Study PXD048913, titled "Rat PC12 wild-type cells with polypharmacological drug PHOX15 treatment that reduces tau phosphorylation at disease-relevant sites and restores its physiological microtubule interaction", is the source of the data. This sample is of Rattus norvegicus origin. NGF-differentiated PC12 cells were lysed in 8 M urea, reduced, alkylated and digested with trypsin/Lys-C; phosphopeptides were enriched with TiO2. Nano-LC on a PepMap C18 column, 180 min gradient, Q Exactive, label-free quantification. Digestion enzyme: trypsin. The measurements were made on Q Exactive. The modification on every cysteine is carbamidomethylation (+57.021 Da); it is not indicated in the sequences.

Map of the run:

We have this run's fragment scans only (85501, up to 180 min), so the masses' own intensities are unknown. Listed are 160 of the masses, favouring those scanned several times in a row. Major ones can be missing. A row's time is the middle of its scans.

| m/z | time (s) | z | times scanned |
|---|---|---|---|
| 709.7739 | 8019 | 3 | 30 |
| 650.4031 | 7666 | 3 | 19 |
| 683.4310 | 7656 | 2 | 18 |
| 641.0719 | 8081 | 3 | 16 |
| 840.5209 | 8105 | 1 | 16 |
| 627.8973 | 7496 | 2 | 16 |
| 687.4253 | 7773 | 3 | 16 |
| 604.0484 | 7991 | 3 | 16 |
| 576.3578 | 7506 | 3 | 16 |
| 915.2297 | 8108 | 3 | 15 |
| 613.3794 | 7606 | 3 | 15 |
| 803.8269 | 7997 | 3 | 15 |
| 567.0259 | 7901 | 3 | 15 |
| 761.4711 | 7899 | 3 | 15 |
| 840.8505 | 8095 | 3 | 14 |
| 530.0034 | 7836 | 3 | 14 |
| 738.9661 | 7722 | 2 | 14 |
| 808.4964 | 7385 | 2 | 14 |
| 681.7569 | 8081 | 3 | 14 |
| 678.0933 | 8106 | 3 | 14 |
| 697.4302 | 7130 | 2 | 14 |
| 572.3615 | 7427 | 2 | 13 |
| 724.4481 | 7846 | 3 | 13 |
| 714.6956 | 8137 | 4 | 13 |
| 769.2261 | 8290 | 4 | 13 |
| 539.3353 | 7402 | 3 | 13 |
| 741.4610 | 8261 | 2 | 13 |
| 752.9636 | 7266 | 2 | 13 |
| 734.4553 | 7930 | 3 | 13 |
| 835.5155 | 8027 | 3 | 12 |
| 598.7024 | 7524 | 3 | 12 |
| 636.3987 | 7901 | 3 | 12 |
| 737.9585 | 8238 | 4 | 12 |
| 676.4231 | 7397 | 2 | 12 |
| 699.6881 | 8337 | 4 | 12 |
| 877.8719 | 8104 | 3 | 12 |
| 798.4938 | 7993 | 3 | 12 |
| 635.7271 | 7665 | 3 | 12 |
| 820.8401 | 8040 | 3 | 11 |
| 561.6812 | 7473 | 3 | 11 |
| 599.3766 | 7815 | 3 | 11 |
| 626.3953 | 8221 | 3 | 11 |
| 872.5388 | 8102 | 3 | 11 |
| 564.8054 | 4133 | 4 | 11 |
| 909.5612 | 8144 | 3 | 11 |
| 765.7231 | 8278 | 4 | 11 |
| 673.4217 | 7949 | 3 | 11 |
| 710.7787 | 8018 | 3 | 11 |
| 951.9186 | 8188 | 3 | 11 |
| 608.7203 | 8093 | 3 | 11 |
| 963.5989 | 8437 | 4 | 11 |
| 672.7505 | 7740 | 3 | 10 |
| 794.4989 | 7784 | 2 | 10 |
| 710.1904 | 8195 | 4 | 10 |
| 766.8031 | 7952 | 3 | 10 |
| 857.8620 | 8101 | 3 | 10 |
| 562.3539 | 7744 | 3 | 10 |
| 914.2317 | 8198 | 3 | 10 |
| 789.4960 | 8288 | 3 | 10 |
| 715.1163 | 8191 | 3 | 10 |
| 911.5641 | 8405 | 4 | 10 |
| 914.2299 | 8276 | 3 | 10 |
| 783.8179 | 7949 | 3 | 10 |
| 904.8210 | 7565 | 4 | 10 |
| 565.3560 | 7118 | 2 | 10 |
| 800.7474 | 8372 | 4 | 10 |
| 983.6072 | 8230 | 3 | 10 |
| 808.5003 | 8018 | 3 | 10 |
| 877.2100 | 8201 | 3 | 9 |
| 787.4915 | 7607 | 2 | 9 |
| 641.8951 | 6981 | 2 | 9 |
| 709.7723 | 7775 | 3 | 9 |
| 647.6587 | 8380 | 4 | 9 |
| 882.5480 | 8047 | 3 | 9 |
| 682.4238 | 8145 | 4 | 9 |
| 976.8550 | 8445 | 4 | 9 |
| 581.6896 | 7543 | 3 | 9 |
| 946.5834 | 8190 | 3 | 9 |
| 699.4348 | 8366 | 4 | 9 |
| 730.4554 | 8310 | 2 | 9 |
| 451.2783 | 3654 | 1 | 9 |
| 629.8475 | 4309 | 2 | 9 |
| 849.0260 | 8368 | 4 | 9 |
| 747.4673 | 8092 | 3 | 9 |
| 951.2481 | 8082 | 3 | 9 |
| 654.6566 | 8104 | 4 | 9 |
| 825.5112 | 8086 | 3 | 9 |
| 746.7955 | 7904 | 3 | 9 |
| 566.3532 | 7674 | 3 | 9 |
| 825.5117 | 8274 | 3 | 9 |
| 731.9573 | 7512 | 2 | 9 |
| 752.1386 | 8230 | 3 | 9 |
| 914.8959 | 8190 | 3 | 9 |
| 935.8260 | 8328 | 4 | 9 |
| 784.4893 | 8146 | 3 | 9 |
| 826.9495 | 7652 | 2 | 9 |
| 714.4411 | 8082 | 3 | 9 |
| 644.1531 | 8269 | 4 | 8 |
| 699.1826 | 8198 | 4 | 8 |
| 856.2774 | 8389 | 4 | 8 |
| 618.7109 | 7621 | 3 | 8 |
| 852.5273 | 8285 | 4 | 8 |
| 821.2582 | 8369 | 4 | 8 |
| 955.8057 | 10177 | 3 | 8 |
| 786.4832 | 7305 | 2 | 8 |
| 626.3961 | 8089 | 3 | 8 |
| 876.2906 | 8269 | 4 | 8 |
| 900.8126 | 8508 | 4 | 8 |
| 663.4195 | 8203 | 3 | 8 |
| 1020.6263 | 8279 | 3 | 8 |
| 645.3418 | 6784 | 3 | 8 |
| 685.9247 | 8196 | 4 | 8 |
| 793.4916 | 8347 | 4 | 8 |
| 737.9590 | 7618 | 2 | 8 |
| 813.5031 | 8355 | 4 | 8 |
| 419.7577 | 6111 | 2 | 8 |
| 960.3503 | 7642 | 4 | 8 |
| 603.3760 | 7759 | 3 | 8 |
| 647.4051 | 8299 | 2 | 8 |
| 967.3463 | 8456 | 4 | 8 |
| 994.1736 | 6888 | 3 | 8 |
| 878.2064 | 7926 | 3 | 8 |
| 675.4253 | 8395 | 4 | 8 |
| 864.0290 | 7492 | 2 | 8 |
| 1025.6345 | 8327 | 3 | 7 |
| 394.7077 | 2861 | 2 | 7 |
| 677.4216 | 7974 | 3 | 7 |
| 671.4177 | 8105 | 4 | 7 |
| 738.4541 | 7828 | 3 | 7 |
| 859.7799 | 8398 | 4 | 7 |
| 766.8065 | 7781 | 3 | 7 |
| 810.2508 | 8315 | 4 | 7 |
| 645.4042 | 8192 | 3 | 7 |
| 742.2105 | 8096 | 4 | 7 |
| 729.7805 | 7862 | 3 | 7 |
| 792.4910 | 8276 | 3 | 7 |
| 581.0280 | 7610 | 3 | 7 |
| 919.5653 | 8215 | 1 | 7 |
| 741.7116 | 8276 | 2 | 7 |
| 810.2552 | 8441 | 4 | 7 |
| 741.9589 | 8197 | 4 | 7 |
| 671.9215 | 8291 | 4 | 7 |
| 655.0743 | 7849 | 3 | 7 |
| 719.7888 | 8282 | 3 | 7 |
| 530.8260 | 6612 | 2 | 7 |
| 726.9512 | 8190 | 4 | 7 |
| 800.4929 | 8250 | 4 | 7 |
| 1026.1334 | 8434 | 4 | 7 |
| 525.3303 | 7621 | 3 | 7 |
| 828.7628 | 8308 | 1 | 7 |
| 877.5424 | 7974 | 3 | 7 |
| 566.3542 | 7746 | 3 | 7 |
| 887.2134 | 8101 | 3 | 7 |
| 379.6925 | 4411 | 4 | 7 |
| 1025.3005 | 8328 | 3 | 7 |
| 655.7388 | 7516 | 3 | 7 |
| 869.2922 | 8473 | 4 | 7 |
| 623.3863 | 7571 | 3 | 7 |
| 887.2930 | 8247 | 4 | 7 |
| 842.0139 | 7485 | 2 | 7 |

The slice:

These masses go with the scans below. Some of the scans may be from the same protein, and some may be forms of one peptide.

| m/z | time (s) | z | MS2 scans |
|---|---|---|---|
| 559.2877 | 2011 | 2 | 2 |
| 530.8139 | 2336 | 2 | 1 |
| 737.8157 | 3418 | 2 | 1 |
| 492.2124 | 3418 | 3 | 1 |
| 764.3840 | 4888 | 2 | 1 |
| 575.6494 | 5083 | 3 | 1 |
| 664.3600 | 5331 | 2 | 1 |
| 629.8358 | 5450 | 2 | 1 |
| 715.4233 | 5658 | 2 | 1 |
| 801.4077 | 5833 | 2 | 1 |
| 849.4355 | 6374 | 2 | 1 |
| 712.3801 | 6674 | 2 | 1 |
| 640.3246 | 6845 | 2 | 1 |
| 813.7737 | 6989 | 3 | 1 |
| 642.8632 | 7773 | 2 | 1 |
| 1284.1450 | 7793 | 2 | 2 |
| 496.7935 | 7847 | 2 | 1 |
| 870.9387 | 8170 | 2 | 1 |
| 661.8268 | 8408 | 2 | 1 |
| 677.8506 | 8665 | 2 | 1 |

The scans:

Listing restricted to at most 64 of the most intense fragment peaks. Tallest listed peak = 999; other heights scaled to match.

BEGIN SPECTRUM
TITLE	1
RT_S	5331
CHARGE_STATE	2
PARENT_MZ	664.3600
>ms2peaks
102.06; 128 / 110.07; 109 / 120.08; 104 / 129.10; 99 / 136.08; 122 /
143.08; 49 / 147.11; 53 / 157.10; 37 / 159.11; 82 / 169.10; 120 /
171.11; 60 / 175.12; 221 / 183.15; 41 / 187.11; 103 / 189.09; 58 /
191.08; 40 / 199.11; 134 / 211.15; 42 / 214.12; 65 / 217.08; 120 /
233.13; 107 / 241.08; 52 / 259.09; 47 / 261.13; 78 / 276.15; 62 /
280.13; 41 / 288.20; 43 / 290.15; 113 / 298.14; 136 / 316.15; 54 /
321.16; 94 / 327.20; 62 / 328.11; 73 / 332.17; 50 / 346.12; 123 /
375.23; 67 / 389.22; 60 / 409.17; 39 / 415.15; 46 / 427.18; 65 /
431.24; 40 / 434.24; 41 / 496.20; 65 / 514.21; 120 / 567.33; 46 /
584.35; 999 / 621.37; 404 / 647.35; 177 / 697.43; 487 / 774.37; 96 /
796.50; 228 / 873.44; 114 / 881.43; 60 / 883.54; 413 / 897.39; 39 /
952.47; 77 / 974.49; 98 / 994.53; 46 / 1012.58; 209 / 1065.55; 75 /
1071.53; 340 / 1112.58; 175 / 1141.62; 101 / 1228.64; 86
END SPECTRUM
Best candidate: VSEESVLPLAQR [90%]
From: Apoptotic chromatin condensation inducer in the nucleus (Acin1, E9PST5)
Fragment annotation: 102.06 is immonium E, 159.11 is a2, 169.10 is b2-H2O, 175.12 is y1, 183.15 is internal LP-CO, 187.11 is b2, 189.09 is internal SE-CO, 211.15 is internal LP, 217.08 is internal SE, 241.08 is internal EE-H2O, 259.09 is internal EE, 298.14 is b3-H2O, 316.15 is b3, 328.11 is internal SEE-H2O, 346.12 is internal SEE, 427.18 is b4-H2O, 514.21 is b5-H2O, 567.33 is y5-NH3, 584.35 is y5, 697.43 is y6, 796.50 is y7, 883.54 is y8, 1012.58 is y9, 1141.62 is y10

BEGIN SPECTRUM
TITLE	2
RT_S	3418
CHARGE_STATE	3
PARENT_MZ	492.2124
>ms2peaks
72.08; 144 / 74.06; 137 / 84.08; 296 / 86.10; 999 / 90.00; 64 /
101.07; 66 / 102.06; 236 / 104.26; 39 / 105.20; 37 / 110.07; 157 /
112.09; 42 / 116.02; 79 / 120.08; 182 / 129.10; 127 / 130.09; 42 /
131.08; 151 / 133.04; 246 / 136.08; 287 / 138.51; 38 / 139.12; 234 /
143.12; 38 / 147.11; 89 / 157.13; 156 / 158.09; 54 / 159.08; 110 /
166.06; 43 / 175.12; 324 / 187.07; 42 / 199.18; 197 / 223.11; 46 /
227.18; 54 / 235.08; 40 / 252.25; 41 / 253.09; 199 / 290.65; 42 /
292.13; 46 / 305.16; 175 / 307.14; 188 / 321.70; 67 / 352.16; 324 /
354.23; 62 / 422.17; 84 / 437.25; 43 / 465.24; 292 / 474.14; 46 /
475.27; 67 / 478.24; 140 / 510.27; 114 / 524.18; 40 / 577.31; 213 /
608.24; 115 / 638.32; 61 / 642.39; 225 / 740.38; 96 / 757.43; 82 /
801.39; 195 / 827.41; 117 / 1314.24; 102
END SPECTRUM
Best candidate: DHVLLCEGEDCK [99%]
From: Jupiter microtubule associated homolog 2 (Jpt2, Q5BK20)
Fragment annotation: 72.08 is immonium V, 74.06 is y1 2+, 84.08 is immonium K-NH3, 86.10 is immonium L/I, 102.06 is immonium E, 110.07 is immonium H, 129.10 is y1-H2O, 130.09 is y1-NH3, 133.04 is immonium C(cam), 147.11 is y1, 235.08 is b2-H2O, 253.09 is b2, 307.14 is y2, 352.16 is b3, 422.17 is y3, 437.25 is a4, 465.24 is b4, 608.24 is y5

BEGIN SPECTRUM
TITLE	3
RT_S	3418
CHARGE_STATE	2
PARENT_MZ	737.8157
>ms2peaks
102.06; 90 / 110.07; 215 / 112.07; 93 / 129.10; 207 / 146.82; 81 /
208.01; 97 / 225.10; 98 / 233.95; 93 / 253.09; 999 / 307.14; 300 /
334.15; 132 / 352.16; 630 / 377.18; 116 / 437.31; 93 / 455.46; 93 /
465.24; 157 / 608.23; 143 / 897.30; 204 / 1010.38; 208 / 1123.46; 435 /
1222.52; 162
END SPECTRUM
The same neutral mass as scan 2, in a different charge state and at about the same time. Recurring here: that scan's b2, b3, b4, y2 and y5.
Best candidate: DHVLLCEGEDCK [99%]
From: Jupiter microtubule associated homolog 2 (Jpt2, Q5BK20)
Fragment annotation: 102.06 is immonium E, 110.07 is immonium H, 129.10 is y1-H2O, 225.10 is a2, 253.09 is b2, 307.14 is y2, 334.15 is b3-H2O, 352.16 is b3, 465.24 is b4, 608.23 is y5, 897.30 is y7, 1010.38 is y8, 1123.46 is y9

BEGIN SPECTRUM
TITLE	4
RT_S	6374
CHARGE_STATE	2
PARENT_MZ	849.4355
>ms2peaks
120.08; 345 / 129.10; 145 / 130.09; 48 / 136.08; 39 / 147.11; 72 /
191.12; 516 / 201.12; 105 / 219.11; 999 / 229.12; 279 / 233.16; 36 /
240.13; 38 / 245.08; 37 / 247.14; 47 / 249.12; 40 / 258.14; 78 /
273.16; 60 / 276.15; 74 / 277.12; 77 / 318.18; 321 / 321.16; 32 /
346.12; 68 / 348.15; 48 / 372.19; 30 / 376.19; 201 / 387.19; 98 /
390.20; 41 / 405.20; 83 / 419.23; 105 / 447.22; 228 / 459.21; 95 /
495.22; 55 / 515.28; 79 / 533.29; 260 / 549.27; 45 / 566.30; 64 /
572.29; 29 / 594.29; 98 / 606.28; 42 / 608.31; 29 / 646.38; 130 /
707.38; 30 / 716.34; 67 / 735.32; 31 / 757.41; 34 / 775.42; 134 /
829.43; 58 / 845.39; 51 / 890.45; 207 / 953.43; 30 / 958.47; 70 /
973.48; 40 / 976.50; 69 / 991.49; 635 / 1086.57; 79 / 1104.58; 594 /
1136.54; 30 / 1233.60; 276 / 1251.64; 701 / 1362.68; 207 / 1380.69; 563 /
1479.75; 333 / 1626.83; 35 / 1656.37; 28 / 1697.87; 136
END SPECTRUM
Best candidate: AFVEFLTDEIKEEK [99%]
From: Complement component 1 Q subcomponent-binding protein, mitochondrial (C1qbp, O35796)
Fragment annotation: 120.08 is immonium F, 129.10 is y1-H2O, 130.09 is y1-NH3, 147.11 is y1, 191.12 is a2, 201.12 is internal VE-CO, 219.11 is b2, 229.12 is internal VE, 245.08 is internal DE, 247.14 is internal FV, 249.12 is internal EF-CO, 258.14 is y2-H2O, 276.15 is y2, 277.12 is internal EF, 318.18 is b3, 346.12 is internal TDE, 372.19 is internal EFL-H2O, 376.19 is internal FVE, 387.19 is y3-H2O, 390.20 is internal EFL, 405.20 is y3, 419.23 is a4, 447.22 is b4, 459.21 is internal LTDE, 515.28 is y4-H2O, 533.29 is y4, 566.30 is a5, 594.29 is b5, 646.38 is y5, 707.38 is b6, 757.41 is y6-H2O, 775.42 is y6, 890.45 is y7, 973.48 is y8-H2O, 991.49 is y8, 1086.57 is y9-H2O, 1104.58 is y9, 1251.64 is y10, 1362.68 is y11-H2O, 1380.69 is y11, 1479.75 is y12, 1626.83 is y13, 1697.87 is parent

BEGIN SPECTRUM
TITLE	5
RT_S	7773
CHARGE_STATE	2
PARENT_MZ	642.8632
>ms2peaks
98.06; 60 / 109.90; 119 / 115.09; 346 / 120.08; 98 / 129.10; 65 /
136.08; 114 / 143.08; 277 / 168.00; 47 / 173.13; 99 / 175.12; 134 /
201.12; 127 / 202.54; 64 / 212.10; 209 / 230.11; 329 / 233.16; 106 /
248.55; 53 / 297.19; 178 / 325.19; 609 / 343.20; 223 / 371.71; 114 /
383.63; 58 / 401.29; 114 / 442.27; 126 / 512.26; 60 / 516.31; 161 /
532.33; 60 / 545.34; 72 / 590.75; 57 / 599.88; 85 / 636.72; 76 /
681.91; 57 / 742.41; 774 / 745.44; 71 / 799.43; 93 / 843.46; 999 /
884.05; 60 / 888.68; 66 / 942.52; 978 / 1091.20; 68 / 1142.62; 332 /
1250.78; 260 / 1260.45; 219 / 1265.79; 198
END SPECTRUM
Best candidate: [Carbamyl]-VSIVTPEDILR [85%]
From: Ubiquitin carboxyl-terminal hydrolase (Usp14, Q5U2N2)
Fragment annotation: 115.09 is a1, 143.08 is b1, 173.13 is internal SI-CO, 175.12 is y1, 201.12 is internal SI, 212.10 is b2-H2O, 230.11 is b2, 325.19 is b3-H2O, 343.20 is b3, 371.71 is y6 2+, 401.29 is y3, 516.31 is y4, 742.41 is y6, 843.46 is y7, 942.52 is y8

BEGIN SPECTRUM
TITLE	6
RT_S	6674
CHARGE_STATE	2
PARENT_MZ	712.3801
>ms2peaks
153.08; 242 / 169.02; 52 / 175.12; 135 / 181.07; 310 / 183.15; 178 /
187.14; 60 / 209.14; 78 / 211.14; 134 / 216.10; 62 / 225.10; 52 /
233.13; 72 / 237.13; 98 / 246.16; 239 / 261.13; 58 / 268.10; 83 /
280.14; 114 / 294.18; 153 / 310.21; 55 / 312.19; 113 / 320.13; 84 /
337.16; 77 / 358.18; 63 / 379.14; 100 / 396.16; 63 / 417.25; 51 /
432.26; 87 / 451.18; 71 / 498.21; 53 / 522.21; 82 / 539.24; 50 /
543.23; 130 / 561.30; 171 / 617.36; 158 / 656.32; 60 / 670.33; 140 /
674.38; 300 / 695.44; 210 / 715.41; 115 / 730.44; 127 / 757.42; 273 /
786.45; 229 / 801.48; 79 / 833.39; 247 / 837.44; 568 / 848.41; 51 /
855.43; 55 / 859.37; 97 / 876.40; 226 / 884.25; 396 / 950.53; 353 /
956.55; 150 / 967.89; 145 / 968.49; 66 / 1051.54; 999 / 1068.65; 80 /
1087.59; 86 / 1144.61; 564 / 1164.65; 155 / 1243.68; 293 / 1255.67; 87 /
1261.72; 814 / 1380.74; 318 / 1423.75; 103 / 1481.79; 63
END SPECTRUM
Best candidate: [Carbamyl]-HVGMAVAGLLADAR [85%]
From: Proteasome subunit alpha type-3 (Psma3, P18422)
Fragment annotation: 153.08 is a1, 175.12 is y1, 181.07 is b1, 246.16 is y2, 280.14 is b2, 337.16 is b3, 539.24 is b5, 715.41 is y7, 786.45 is y8, 956.55 is y10, 1087.59 is y11, 1144.61 is y12, 1243.68 is y13, 1423.75 is parent

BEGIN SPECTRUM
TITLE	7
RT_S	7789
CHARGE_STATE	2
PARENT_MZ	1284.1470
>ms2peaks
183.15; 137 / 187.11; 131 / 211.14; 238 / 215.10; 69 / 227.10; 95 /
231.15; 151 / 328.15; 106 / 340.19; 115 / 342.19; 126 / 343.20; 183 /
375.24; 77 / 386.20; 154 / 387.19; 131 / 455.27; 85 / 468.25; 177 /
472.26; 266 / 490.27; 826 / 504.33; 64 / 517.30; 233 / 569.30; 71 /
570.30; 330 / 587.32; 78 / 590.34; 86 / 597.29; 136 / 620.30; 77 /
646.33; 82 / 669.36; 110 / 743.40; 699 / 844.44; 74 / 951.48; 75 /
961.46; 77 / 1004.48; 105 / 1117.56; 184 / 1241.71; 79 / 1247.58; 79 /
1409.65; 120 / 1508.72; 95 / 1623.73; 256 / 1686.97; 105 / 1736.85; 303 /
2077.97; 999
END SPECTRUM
Best candidate: DVKFPLMLDVYELCTPELQEK [99%]
From: Ubiquitin carboxyl-terminal hydrolase (Usp14, Q5U2N2)
Fragment annotation: 183.15 is internal PL-CO, 187.11 is a2, 211.14 is internal PL, 215.10 is b2, 227.10 is internal PE, 328.15 is internal TPE, 340.19 is internal PEL, 342.19 is internal PLM, 343.20 is b3, 375.24 is internal VKF, 386.20 is y3-H2O, 387.19 is y3-NH3, 455.27 is internal PLML, 468.25 is internal PELQ, 472.26 is b4-H2O, 490.27 is b4, 517.30 is y4, 570.30 is b5-NH3, 587.32 is b5, 597.29 is internal PELQE, 646.33 is y5, 669.36 is internal PLMLDV, 743.40 is y6, 844.44 is y7, 961.46 is b16 2+, 1004.48 is y8, 1117.56 is y9, 1409.65 is y11, 1508.72 is y12, 1623.73 is y13, 1736.85 is y14

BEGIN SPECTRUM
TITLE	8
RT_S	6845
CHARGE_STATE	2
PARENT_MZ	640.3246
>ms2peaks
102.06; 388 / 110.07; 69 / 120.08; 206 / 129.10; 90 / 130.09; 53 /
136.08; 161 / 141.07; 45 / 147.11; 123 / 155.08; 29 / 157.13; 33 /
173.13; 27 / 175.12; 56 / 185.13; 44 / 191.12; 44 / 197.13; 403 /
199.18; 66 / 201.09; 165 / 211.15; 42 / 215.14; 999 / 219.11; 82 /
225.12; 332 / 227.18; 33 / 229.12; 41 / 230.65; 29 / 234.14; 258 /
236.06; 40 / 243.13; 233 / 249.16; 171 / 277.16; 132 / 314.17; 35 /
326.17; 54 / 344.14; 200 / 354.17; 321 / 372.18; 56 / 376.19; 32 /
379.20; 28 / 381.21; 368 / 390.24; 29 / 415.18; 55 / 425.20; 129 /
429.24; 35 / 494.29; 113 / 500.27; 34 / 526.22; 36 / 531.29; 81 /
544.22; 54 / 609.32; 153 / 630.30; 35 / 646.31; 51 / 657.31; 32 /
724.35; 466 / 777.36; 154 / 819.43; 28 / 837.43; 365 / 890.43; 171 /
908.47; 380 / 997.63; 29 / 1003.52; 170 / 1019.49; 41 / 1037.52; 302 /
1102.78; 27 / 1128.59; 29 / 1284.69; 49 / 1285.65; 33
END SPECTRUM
Best candidate: ELEALDDIFSK [99%]
From: Neudesin (Nenf, Q6IUR5)
Fragment annotation: 102.06 is a1, 120.08 is immonium F, 129.10 is y1-H2O, 130.09 is y1-NH3, 147.11 is y1, 157.13 is internal AL-CO, 185.13 is internal AL, 201.09 is internal EA, 215.14 is a2, 225.12 is b2-H2O, 229.12 is internal LD, 234.14 is y2, 243.13 is b2, 344.14 is internal LDD, 354.17 is b3-H2O, 372.18 is b3, 376.19 is internal DIF, 381.21 is y3, 415.18 is internal ALDD, 425.20 is b4-H2O, 494.29 is y4, 609.32 is y5, 724.35 is y6, 837.43 is y7, 908.47 is y8

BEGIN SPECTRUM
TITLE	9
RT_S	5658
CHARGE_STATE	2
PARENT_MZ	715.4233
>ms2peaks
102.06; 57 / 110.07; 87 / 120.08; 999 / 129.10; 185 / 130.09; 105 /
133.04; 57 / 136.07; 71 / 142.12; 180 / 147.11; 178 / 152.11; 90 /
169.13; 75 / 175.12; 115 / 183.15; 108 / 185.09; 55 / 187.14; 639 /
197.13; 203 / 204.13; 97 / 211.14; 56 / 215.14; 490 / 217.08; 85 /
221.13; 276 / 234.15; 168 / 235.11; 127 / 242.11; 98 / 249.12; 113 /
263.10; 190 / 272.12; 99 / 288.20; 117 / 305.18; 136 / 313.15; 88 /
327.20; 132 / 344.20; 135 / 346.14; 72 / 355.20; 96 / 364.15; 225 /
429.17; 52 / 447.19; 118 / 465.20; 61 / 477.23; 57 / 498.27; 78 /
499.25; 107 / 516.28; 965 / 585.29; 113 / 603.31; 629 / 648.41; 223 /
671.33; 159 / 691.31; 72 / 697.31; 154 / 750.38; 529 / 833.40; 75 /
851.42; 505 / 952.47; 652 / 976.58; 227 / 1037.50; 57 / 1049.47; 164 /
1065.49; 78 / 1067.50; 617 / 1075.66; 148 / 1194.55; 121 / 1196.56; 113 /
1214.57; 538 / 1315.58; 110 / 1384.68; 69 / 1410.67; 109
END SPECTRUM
Best candidate: SGPIVGGTLPPPPIK [90%]
From: YTH domain-containing family protein (Ythdf1, F7F2Q6)
Fragment annotation: 129.10 is y1-H2O, 130.09 is y1-NH3, 147.11 is y1, 242.11 is b3, 327.20 is a4, 355.20 is b4, 648.41 is y6, 976.58 is y10, 1075.66 is y11
Probably mixed in: LTFDTTFSPNTGK (2+), giving 204.13 is y2, 215.14 is b2, 305.18 is y3, 516.28 is y5, 603.31 is y6, 750.38 is y7, 851.42 is y8, 1067.50 is y10, 1214.57 is y11

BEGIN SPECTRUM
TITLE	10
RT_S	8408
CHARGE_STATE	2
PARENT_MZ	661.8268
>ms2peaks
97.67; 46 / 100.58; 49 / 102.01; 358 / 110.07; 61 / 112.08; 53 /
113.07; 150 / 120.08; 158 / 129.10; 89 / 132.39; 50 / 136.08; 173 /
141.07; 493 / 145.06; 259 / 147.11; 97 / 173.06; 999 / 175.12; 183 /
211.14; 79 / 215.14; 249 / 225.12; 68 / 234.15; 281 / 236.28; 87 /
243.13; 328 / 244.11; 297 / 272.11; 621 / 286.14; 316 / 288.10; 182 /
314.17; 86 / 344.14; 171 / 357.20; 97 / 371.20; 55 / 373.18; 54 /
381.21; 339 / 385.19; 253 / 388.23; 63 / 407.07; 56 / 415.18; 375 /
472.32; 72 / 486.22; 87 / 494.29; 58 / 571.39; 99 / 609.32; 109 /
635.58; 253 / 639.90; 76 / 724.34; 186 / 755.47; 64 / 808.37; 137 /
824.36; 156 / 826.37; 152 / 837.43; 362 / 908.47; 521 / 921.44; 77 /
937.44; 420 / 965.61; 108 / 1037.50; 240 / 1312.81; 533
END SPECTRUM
Relative to scan 8, the neutral mass is about 43.00 Da heavier. Shared peaks include scan 8's y1, y2, y3, y4, y5, y6, y7 and y8. Moved by the same mass: scan 8's b2 to 286.14, b3 to 415.18.
Best candidate: [Carbamyl]-ELEALDDIFSK [90%]
From: Neudesin (Nenf, Q6IUR5)
Fragment annotation: 120.08 is immonium F, 129.10 is y1-H2O, 145.06 is a1, 147.11 is y1, 173.06 is b1, 234.15 is y2, 286.14 is b2, 314.17 is internal LEA, 344.14 is internal LDD, 381.21 is y3, 415.18 is b3, 486.22 is b4, 494.29 is y4, 609.32 is y5, 724.34 is y6, 837.43 is y7, 908.47 is y8, 1037.50 is y9

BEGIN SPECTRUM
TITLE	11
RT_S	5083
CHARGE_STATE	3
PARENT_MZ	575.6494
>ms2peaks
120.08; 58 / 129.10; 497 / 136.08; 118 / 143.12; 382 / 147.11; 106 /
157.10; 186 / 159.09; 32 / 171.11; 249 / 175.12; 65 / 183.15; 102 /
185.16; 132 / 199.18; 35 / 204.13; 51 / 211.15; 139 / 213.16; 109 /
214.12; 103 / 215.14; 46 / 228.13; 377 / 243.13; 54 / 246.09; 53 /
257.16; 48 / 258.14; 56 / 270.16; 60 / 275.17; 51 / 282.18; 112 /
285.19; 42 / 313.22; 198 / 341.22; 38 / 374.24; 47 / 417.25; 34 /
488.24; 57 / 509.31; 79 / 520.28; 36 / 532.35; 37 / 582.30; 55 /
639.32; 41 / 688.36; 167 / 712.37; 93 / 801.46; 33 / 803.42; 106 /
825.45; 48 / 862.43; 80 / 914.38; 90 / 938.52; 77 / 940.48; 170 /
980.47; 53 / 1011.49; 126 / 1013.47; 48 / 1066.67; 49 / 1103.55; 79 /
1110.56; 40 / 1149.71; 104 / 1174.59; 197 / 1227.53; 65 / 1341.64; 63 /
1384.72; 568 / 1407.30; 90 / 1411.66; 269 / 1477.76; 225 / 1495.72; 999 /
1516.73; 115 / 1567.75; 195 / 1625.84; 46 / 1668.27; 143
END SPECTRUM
Best candidate: VAGIPLAYHSVQDVQK [99%]
From: ADP-ribosylhydrolase ARH3 (Adprs, F7FP45)
Fragment annotation: 129.10 is y1-H2O, 136.08 is immonium Y, 143.12 is a2, 147.11 is y1, 171.11 is b2, 228.13 is b3, 257.16 is y2-H2O, 258.14 is y2-NH3, 275.17 is y2, 282.18 is internal PLA, 313.22 is a4, 341.22 is b4, 374.24 is y3, 582.30 is internal PLAYH, 803.42 is y7, 940.48 is y8, 1103.55 is y9, 1174.59 is y10, 1384.72 is y12

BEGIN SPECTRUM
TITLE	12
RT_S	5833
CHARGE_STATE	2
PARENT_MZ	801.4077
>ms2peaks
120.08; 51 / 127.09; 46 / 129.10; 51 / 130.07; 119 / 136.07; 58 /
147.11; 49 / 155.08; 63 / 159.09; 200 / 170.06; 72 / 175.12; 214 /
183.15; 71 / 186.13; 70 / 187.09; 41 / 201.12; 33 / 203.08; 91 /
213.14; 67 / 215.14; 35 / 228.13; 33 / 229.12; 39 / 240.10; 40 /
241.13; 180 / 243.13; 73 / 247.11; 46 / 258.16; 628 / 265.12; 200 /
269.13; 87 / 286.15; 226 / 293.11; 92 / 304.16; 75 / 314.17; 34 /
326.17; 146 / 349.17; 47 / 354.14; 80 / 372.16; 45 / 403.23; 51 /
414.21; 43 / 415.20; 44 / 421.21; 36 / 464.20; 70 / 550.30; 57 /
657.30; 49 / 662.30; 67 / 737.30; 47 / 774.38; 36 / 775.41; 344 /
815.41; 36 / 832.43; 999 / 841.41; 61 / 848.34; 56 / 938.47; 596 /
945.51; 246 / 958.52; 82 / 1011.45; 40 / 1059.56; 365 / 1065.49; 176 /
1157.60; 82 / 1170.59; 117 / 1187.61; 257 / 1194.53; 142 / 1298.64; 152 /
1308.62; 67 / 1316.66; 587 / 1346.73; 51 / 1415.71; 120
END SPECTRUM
Best candidate: WVEQNLGPQFVER [99%]
From: 5', 3'-nucleotidase, cytosolic (Nt5c, D3ZWR1)
Fragment annotation: 120.08 is immonium F, 127.09 is internal GP-CO, 155.08 is internal GP, 159.09 is immonium W, 175.12 is y1, 201.12 is internal VE-CO, 228.13 is internal NL, 229.12 is internal VE, 258.16 is a2, 286.15 is b2, 304.16 is y2, 403.23 is y3, 415.20 is b3, 550.30 is y4, 657.30 is b5, 775.41 is y6, 815.41 is y7-NH3, 832.43 is y7, 945.51 is y8, 1059.56 is y9, 1170.59 is y10-NH3, 1187.61 is y10, 1298.64 is b11, 1316.66 is y11, 1415.71 is y12

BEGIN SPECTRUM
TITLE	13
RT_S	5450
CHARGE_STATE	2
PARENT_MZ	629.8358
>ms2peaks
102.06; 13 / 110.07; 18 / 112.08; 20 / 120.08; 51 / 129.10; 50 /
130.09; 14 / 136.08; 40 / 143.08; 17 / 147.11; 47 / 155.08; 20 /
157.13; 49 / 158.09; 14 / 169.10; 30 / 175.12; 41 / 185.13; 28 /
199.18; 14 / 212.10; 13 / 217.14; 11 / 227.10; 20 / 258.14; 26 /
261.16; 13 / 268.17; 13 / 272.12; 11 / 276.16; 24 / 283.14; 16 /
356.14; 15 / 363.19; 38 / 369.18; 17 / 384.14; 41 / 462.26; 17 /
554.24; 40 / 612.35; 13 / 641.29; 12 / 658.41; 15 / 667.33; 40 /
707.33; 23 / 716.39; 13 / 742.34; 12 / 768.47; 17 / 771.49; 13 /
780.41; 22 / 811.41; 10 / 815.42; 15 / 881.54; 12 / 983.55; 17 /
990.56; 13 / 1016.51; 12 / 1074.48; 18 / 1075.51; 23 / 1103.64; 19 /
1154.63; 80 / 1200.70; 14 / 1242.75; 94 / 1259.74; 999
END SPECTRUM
Best candidate: SGVSITIDDPVR [35%]; else LHM[Oxidation]LREVSEK via the M+1 peak [35%]
From: Apoptotic chromatin condensation inducer in the nucleus (Acin1, E9PST5), if the peptide is right
Fragment annotation (first sequence): 158.09 is y1-NH3, 175.12 is y1, 815.42 is y7

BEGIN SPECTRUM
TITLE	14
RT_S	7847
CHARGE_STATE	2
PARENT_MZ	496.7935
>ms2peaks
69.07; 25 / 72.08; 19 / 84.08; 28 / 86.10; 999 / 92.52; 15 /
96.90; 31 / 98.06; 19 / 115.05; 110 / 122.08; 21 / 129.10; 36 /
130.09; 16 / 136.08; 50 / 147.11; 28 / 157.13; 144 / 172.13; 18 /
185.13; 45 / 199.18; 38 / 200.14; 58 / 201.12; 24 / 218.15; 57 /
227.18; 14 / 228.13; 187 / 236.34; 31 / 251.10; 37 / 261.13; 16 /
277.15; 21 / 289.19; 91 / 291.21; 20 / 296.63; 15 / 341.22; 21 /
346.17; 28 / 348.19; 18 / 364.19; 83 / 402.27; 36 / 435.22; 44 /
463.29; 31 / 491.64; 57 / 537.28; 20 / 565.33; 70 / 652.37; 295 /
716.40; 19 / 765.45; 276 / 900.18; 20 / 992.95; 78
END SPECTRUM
Best candidate: LNISYAALK [85%]; else LNISYALAK [15%]
From: GTPase activating protein testicular GAP1 like 11 (Tgap1, G3V905)
Fragment annotation (first sequence): 84.08 is immonium K-NH3, 86.10 is immonium L/I, 129.10 is y1-H2O, 130.09 is y1-NH3, 136.08 is immonium Y, 147.11 is y1, 157.13 is internal AL-CO, 185.13 is internal AL, 200.14 is a2, 201.12 is internal IS, 228.13 is b2, 251.10 is internal SY, 341.22 is b3, 346.17 is internal ISY-H2O, 364.19 is internal ISY, 402.27 is y4, 435.22 is internal ISYA, 565.33 is y5, 652.37 is y6, 765.45 is y7

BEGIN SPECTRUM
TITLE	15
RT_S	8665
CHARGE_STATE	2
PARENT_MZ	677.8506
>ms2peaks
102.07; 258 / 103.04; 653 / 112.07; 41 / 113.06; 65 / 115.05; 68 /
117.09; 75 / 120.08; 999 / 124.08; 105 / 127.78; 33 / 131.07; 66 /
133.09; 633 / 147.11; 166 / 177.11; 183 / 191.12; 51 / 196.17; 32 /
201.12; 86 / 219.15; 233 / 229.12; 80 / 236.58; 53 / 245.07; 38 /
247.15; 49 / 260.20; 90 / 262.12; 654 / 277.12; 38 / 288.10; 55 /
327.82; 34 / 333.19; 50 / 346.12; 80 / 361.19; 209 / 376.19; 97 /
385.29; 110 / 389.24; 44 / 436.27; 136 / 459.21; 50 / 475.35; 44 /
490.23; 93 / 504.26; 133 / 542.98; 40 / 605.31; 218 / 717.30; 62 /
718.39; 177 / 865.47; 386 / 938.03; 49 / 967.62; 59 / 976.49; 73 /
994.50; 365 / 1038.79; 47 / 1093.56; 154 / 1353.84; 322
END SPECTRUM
Best candidate: [Carbamyl]-AFVEFLTDEIK [85%]
From: Complement component 1 Q subcomponent-binding protein, mitochondrial (C1qbp, O35796)
Fragment annotation: 115.05 is b1, 120.08 is immonium F, 147.11 is y1, 201.12 is internal VE-CO, 219.15 is internal FV-CO, 229.12 is internal VE, 245.07 is internal DE, 247.15 is internal FV, 260.20 is y2, 262.12 is b2, 277.12 is internal EF, 333.19 is a3, 346.12 is internal TDE, 361.19 is b3, 376.19 is internal FVE, 389.24 is y3, 459.21 is internal LTDE, 490.23 is b4, 504.26 is y4, 605.31 is y5, 718.39 is y6, 865.47 is y7, 976.49 is y8-H2O, 994.50 is y8, 1093.56 is y9

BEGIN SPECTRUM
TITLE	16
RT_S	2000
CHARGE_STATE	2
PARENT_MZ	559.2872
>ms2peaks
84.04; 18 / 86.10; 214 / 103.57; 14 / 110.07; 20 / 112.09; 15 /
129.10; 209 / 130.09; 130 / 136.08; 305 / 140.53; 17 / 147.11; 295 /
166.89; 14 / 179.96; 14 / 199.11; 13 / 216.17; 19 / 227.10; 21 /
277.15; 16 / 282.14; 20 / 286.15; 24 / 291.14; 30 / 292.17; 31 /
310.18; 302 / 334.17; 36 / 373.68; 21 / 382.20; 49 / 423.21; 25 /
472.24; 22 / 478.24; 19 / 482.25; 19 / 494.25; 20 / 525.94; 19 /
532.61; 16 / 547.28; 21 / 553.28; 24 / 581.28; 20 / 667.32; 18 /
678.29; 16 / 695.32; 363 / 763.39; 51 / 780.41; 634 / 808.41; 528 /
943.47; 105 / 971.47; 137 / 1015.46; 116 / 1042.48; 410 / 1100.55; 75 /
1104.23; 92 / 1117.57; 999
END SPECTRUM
Best candidate: REHASNIYK [90%]
From: CD151 antigen (Cd151, Q9QZA6)
Fragment annotation: 84.04 is immonium E-H2O, 86.10 is immonium L/I, 110.07 is immonium H, 112.09 is immonium R-NH3, 129.10 is y1-H2O, 130.09 is y1-NH3, 136.08 is immonium Y, 147.11 is y1, 277.15 is internal IY, 282.14 is b5-H2O 2+, 286.15 is b2, 291.14 is b5 2+, 292.17 is y2-H2O, 310.18 is y2, 423.21 is b3, 472.24 is y8-H2O 2+, 494.25 is b4, 553.28 is a5, 581.28 is b5, 678.29 is b6-NH3, 695.32 is b6, 780.41 is a7, 808.41 is b7, 943.47 is y8-H2O, 971.47 is b8, 1117.57 is parent

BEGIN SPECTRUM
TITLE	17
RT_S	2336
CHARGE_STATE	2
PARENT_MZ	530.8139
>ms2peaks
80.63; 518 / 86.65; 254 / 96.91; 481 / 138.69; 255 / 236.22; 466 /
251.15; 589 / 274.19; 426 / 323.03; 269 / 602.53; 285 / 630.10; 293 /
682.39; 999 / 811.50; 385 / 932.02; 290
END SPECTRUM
Best candidate: LHKPPVDVR [90%]
From: Monocarboxylate transporter 4 (Slc16a3, O35910)
Fragment annotation: 251.15 is b2, 274.19 is y2, 682.39 is y6

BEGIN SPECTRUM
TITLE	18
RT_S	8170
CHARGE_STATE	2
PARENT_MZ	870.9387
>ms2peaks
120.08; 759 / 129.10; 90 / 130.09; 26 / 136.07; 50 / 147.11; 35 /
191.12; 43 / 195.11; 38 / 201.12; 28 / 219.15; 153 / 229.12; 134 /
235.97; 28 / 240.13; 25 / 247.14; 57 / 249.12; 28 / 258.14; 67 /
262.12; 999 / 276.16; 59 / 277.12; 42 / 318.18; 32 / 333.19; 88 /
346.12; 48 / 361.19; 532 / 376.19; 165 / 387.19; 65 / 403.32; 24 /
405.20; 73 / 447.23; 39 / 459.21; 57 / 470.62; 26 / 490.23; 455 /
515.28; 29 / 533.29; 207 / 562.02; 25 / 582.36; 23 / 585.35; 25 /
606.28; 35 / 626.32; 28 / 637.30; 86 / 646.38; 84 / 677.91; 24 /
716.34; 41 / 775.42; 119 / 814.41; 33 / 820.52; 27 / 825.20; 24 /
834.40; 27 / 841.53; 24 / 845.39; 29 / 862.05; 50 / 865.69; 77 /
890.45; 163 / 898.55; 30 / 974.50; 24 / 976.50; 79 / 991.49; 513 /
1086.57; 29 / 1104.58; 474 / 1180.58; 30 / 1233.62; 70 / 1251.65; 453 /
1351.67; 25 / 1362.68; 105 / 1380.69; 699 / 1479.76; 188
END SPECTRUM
Relative to scan 4, the neutral mass is about 43.01 Da heavier. The peaks in common include scan 4's y5, y6, y7, y8, y9, y10, y11 and y12. Shifted by that mass: scan 4's b2 to 262.12, b3 to 361.19, b4 to 490.23, b5 to 637.30.
Best candidate: [Carbamyl]-AFVEFLTDEIKEEK [90%]
From: Complement component 1 Q subcomponent-binding protein, mitochondrial (C1qbp, O35796)
Fragment annotation: 120.08 is immonium F, 129.10 is y1-H2O, 130.09 is y1-NH3, 147.11 is y1, 201.12 is internal VE-CO, 219.15 is internal FV-CO, 229.12 is internal VE, 247.14 is internal FV, 249.12 is internal EF-CO, 258.14 is y2-H2O, 262.12 is b2, 276.16 is y2, 277.12 is internal EF, 333.19 is a3, 346.12 is internal TDE, 361.19 is b3, 376.19 is internal FVE, 387.19 is y3-H2O, 405.20 is y3, 459.21 is internal LTDE, 490.23 is b4, 515.28 is y4-H2O, 533.29 is y4, 626.32 is y10 2+, 637.30 is b5, 646.38 is y5, 775.42 is y6, 890.45 is y7, 991.49 is y8, 1086.57 is y9-H2O, 1104.58 is y9, 1251.65 is y10, 1362.68 is y11-H2O, 1380.69 is y11, 1479.76 is y12

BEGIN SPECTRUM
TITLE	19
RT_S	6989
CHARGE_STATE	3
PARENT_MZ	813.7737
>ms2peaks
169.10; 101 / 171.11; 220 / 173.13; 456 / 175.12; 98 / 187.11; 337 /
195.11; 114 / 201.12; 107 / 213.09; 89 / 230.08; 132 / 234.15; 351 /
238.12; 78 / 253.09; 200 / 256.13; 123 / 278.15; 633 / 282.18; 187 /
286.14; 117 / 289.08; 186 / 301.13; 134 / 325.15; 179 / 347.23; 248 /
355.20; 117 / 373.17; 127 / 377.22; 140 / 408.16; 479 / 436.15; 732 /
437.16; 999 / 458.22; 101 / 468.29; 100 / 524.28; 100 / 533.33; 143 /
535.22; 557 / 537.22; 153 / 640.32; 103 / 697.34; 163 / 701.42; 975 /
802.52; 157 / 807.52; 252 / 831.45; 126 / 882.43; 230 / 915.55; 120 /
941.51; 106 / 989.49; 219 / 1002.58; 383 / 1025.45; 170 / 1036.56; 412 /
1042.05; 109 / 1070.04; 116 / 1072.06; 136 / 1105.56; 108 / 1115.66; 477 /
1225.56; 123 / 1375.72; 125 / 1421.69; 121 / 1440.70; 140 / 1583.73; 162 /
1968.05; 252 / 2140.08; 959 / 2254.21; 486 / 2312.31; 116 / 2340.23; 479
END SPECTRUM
Best candidate: VSLGDSSLEADHIISTIPASVLSK [99%]
From: Amine oxidase (Ppox, D3ZVN7)
Fragment annotation: 169.10 is b2-H2O, 187.11 is b2, 234.15 is y2, 238.12 is internal PAS-H2O, 256.13 is internal PAS, 282.18 is b3-H2O, 286.14 is internal LGD, 347.23 is y3, 355.20 is internal PASV, 373.17 is internal SLGD, 533.33 is y5, 701.42 is y7, 915.55 is y9, 1002.58 is y10, 1042.05 is y20 2+, 1115.66 is y11, 1968.05 is y19, 2140.08 is y21, 2340.23 is y23

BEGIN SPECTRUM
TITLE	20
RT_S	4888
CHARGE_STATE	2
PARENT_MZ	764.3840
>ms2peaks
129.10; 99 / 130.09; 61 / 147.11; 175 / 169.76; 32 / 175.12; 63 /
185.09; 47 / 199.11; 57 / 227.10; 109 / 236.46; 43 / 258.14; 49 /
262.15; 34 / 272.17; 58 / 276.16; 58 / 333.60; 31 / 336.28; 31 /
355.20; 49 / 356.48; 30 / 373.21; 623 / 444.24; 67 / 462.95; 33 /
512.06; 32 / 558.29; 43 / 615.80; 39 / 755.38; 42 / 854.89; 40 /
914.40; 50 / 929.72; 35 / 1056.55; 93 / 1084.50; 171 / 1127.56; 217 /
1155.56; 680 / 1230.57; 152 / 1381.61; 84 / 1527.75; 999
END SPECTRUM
Best candidate: [Acetyl]-AAIDTERDGLAPEK [95%]
From: RCG21720, isoform CRA_b (rCG_21720, A6J132)
Fragment annotation: 129.10 is y1-H2O, 130.09 is y1-NH3, 147.11 is y1, 185.09 is b2, 199.11 is internal PE-CO, 227.10 is internal PE, 258.14 is y2-H2O, 276.16 is y2, 355.20 is y3-H2O, 373.21 is y3, 444.24 is y4, 558.29 is y10 2+, 615.80 is y11 2+, 755.38 is parent-H2O 2+, 1127.56 is a11, 1155.56 is b11, 1230.57 is y11

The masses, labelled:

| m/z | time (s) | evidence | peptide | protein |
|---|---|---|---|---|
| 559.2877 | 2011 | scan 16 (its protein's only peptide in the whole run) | REHASNIYK | Cd151 (rests on one peptide) |
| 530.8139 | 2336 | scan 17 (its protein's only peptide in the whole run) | LHKPPVDVR | Slc16a3 (rests on one peptide) |
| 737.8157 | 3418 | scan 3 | DHVLLCEGEDCK | Jpt2 |
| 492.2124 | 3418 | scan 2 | DHVLLCEGEDCK | Jpt2 |
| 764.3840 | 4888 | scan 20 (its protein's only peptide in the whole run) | [Acetyl]-AAIDTERDGLAPEK | RCG21720, isoform CRA_b (A6J132) (rests on one peptide) |
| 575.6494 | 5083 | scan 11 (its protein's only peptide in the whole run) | VAGIPLAYHSVQDVQK | Adprs (rests on one peptide) |
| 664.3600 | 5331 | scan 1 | VSEESVLPLAQR | Acin1 |
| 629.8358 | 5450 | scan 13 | SGVSITIDDPVR (only a guess) | Acin1, if the peptide is right |
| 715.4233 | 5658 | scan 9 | SGPIVGGTLPPPPIK | Ythdf1 |
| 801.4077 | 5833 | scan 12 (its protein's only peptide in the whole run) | WVEQNLGPQFVER | Nt5c (rests on one peptide) |
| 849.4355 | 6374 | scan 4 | AFVEFLTDEIKEEK | C1qbp |
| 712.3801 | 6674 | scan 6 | [Carbamyl]-HVGMAVAGLLADAR | Psma3 |
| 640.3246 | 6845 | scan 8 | ELEALDDIFSK | Nenf |
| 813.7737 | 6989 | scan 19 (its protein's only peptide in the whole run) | VSLGDSSLEADHIISTIPASVLSK | Ppox (rests on one peptide) |
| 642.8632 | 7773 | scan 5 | [Carbamyl]-VSIVTPEDILR | Usp14 |
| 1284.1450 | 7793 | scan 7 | DVKFPLMLDVYELCTPELQEK | Usp14 |
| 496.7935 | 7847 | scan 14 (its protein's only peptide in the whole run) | LNISYAALK | Tgap1 (rests on one peptide) |
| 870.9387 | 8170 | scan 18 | [Carbamyl]-AFVEFLTDEIKEEK | C1qbp |
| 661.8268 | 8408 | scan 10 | [Carbamyl]-ELEALDDIFSK | Nenf |
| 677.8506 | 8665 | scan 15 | [Carbamyl]-AFVEFLTDEIK | C1qbp |

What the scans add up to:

- Scans 4, 15 and 18: 2 peptides of Complement component 1 Q subcomponent-binding protein, mitochondrial (C1qbp, O35796). These scans cover residues 79-92 of its 279 residues.
- Scans 5 and 7: 2 peptides of Ubiquitin carboxyl-terminal hydrolase (Usp14, Q5U2N2). These scans cover residues 346-366 and 454-464 of its 493 residues.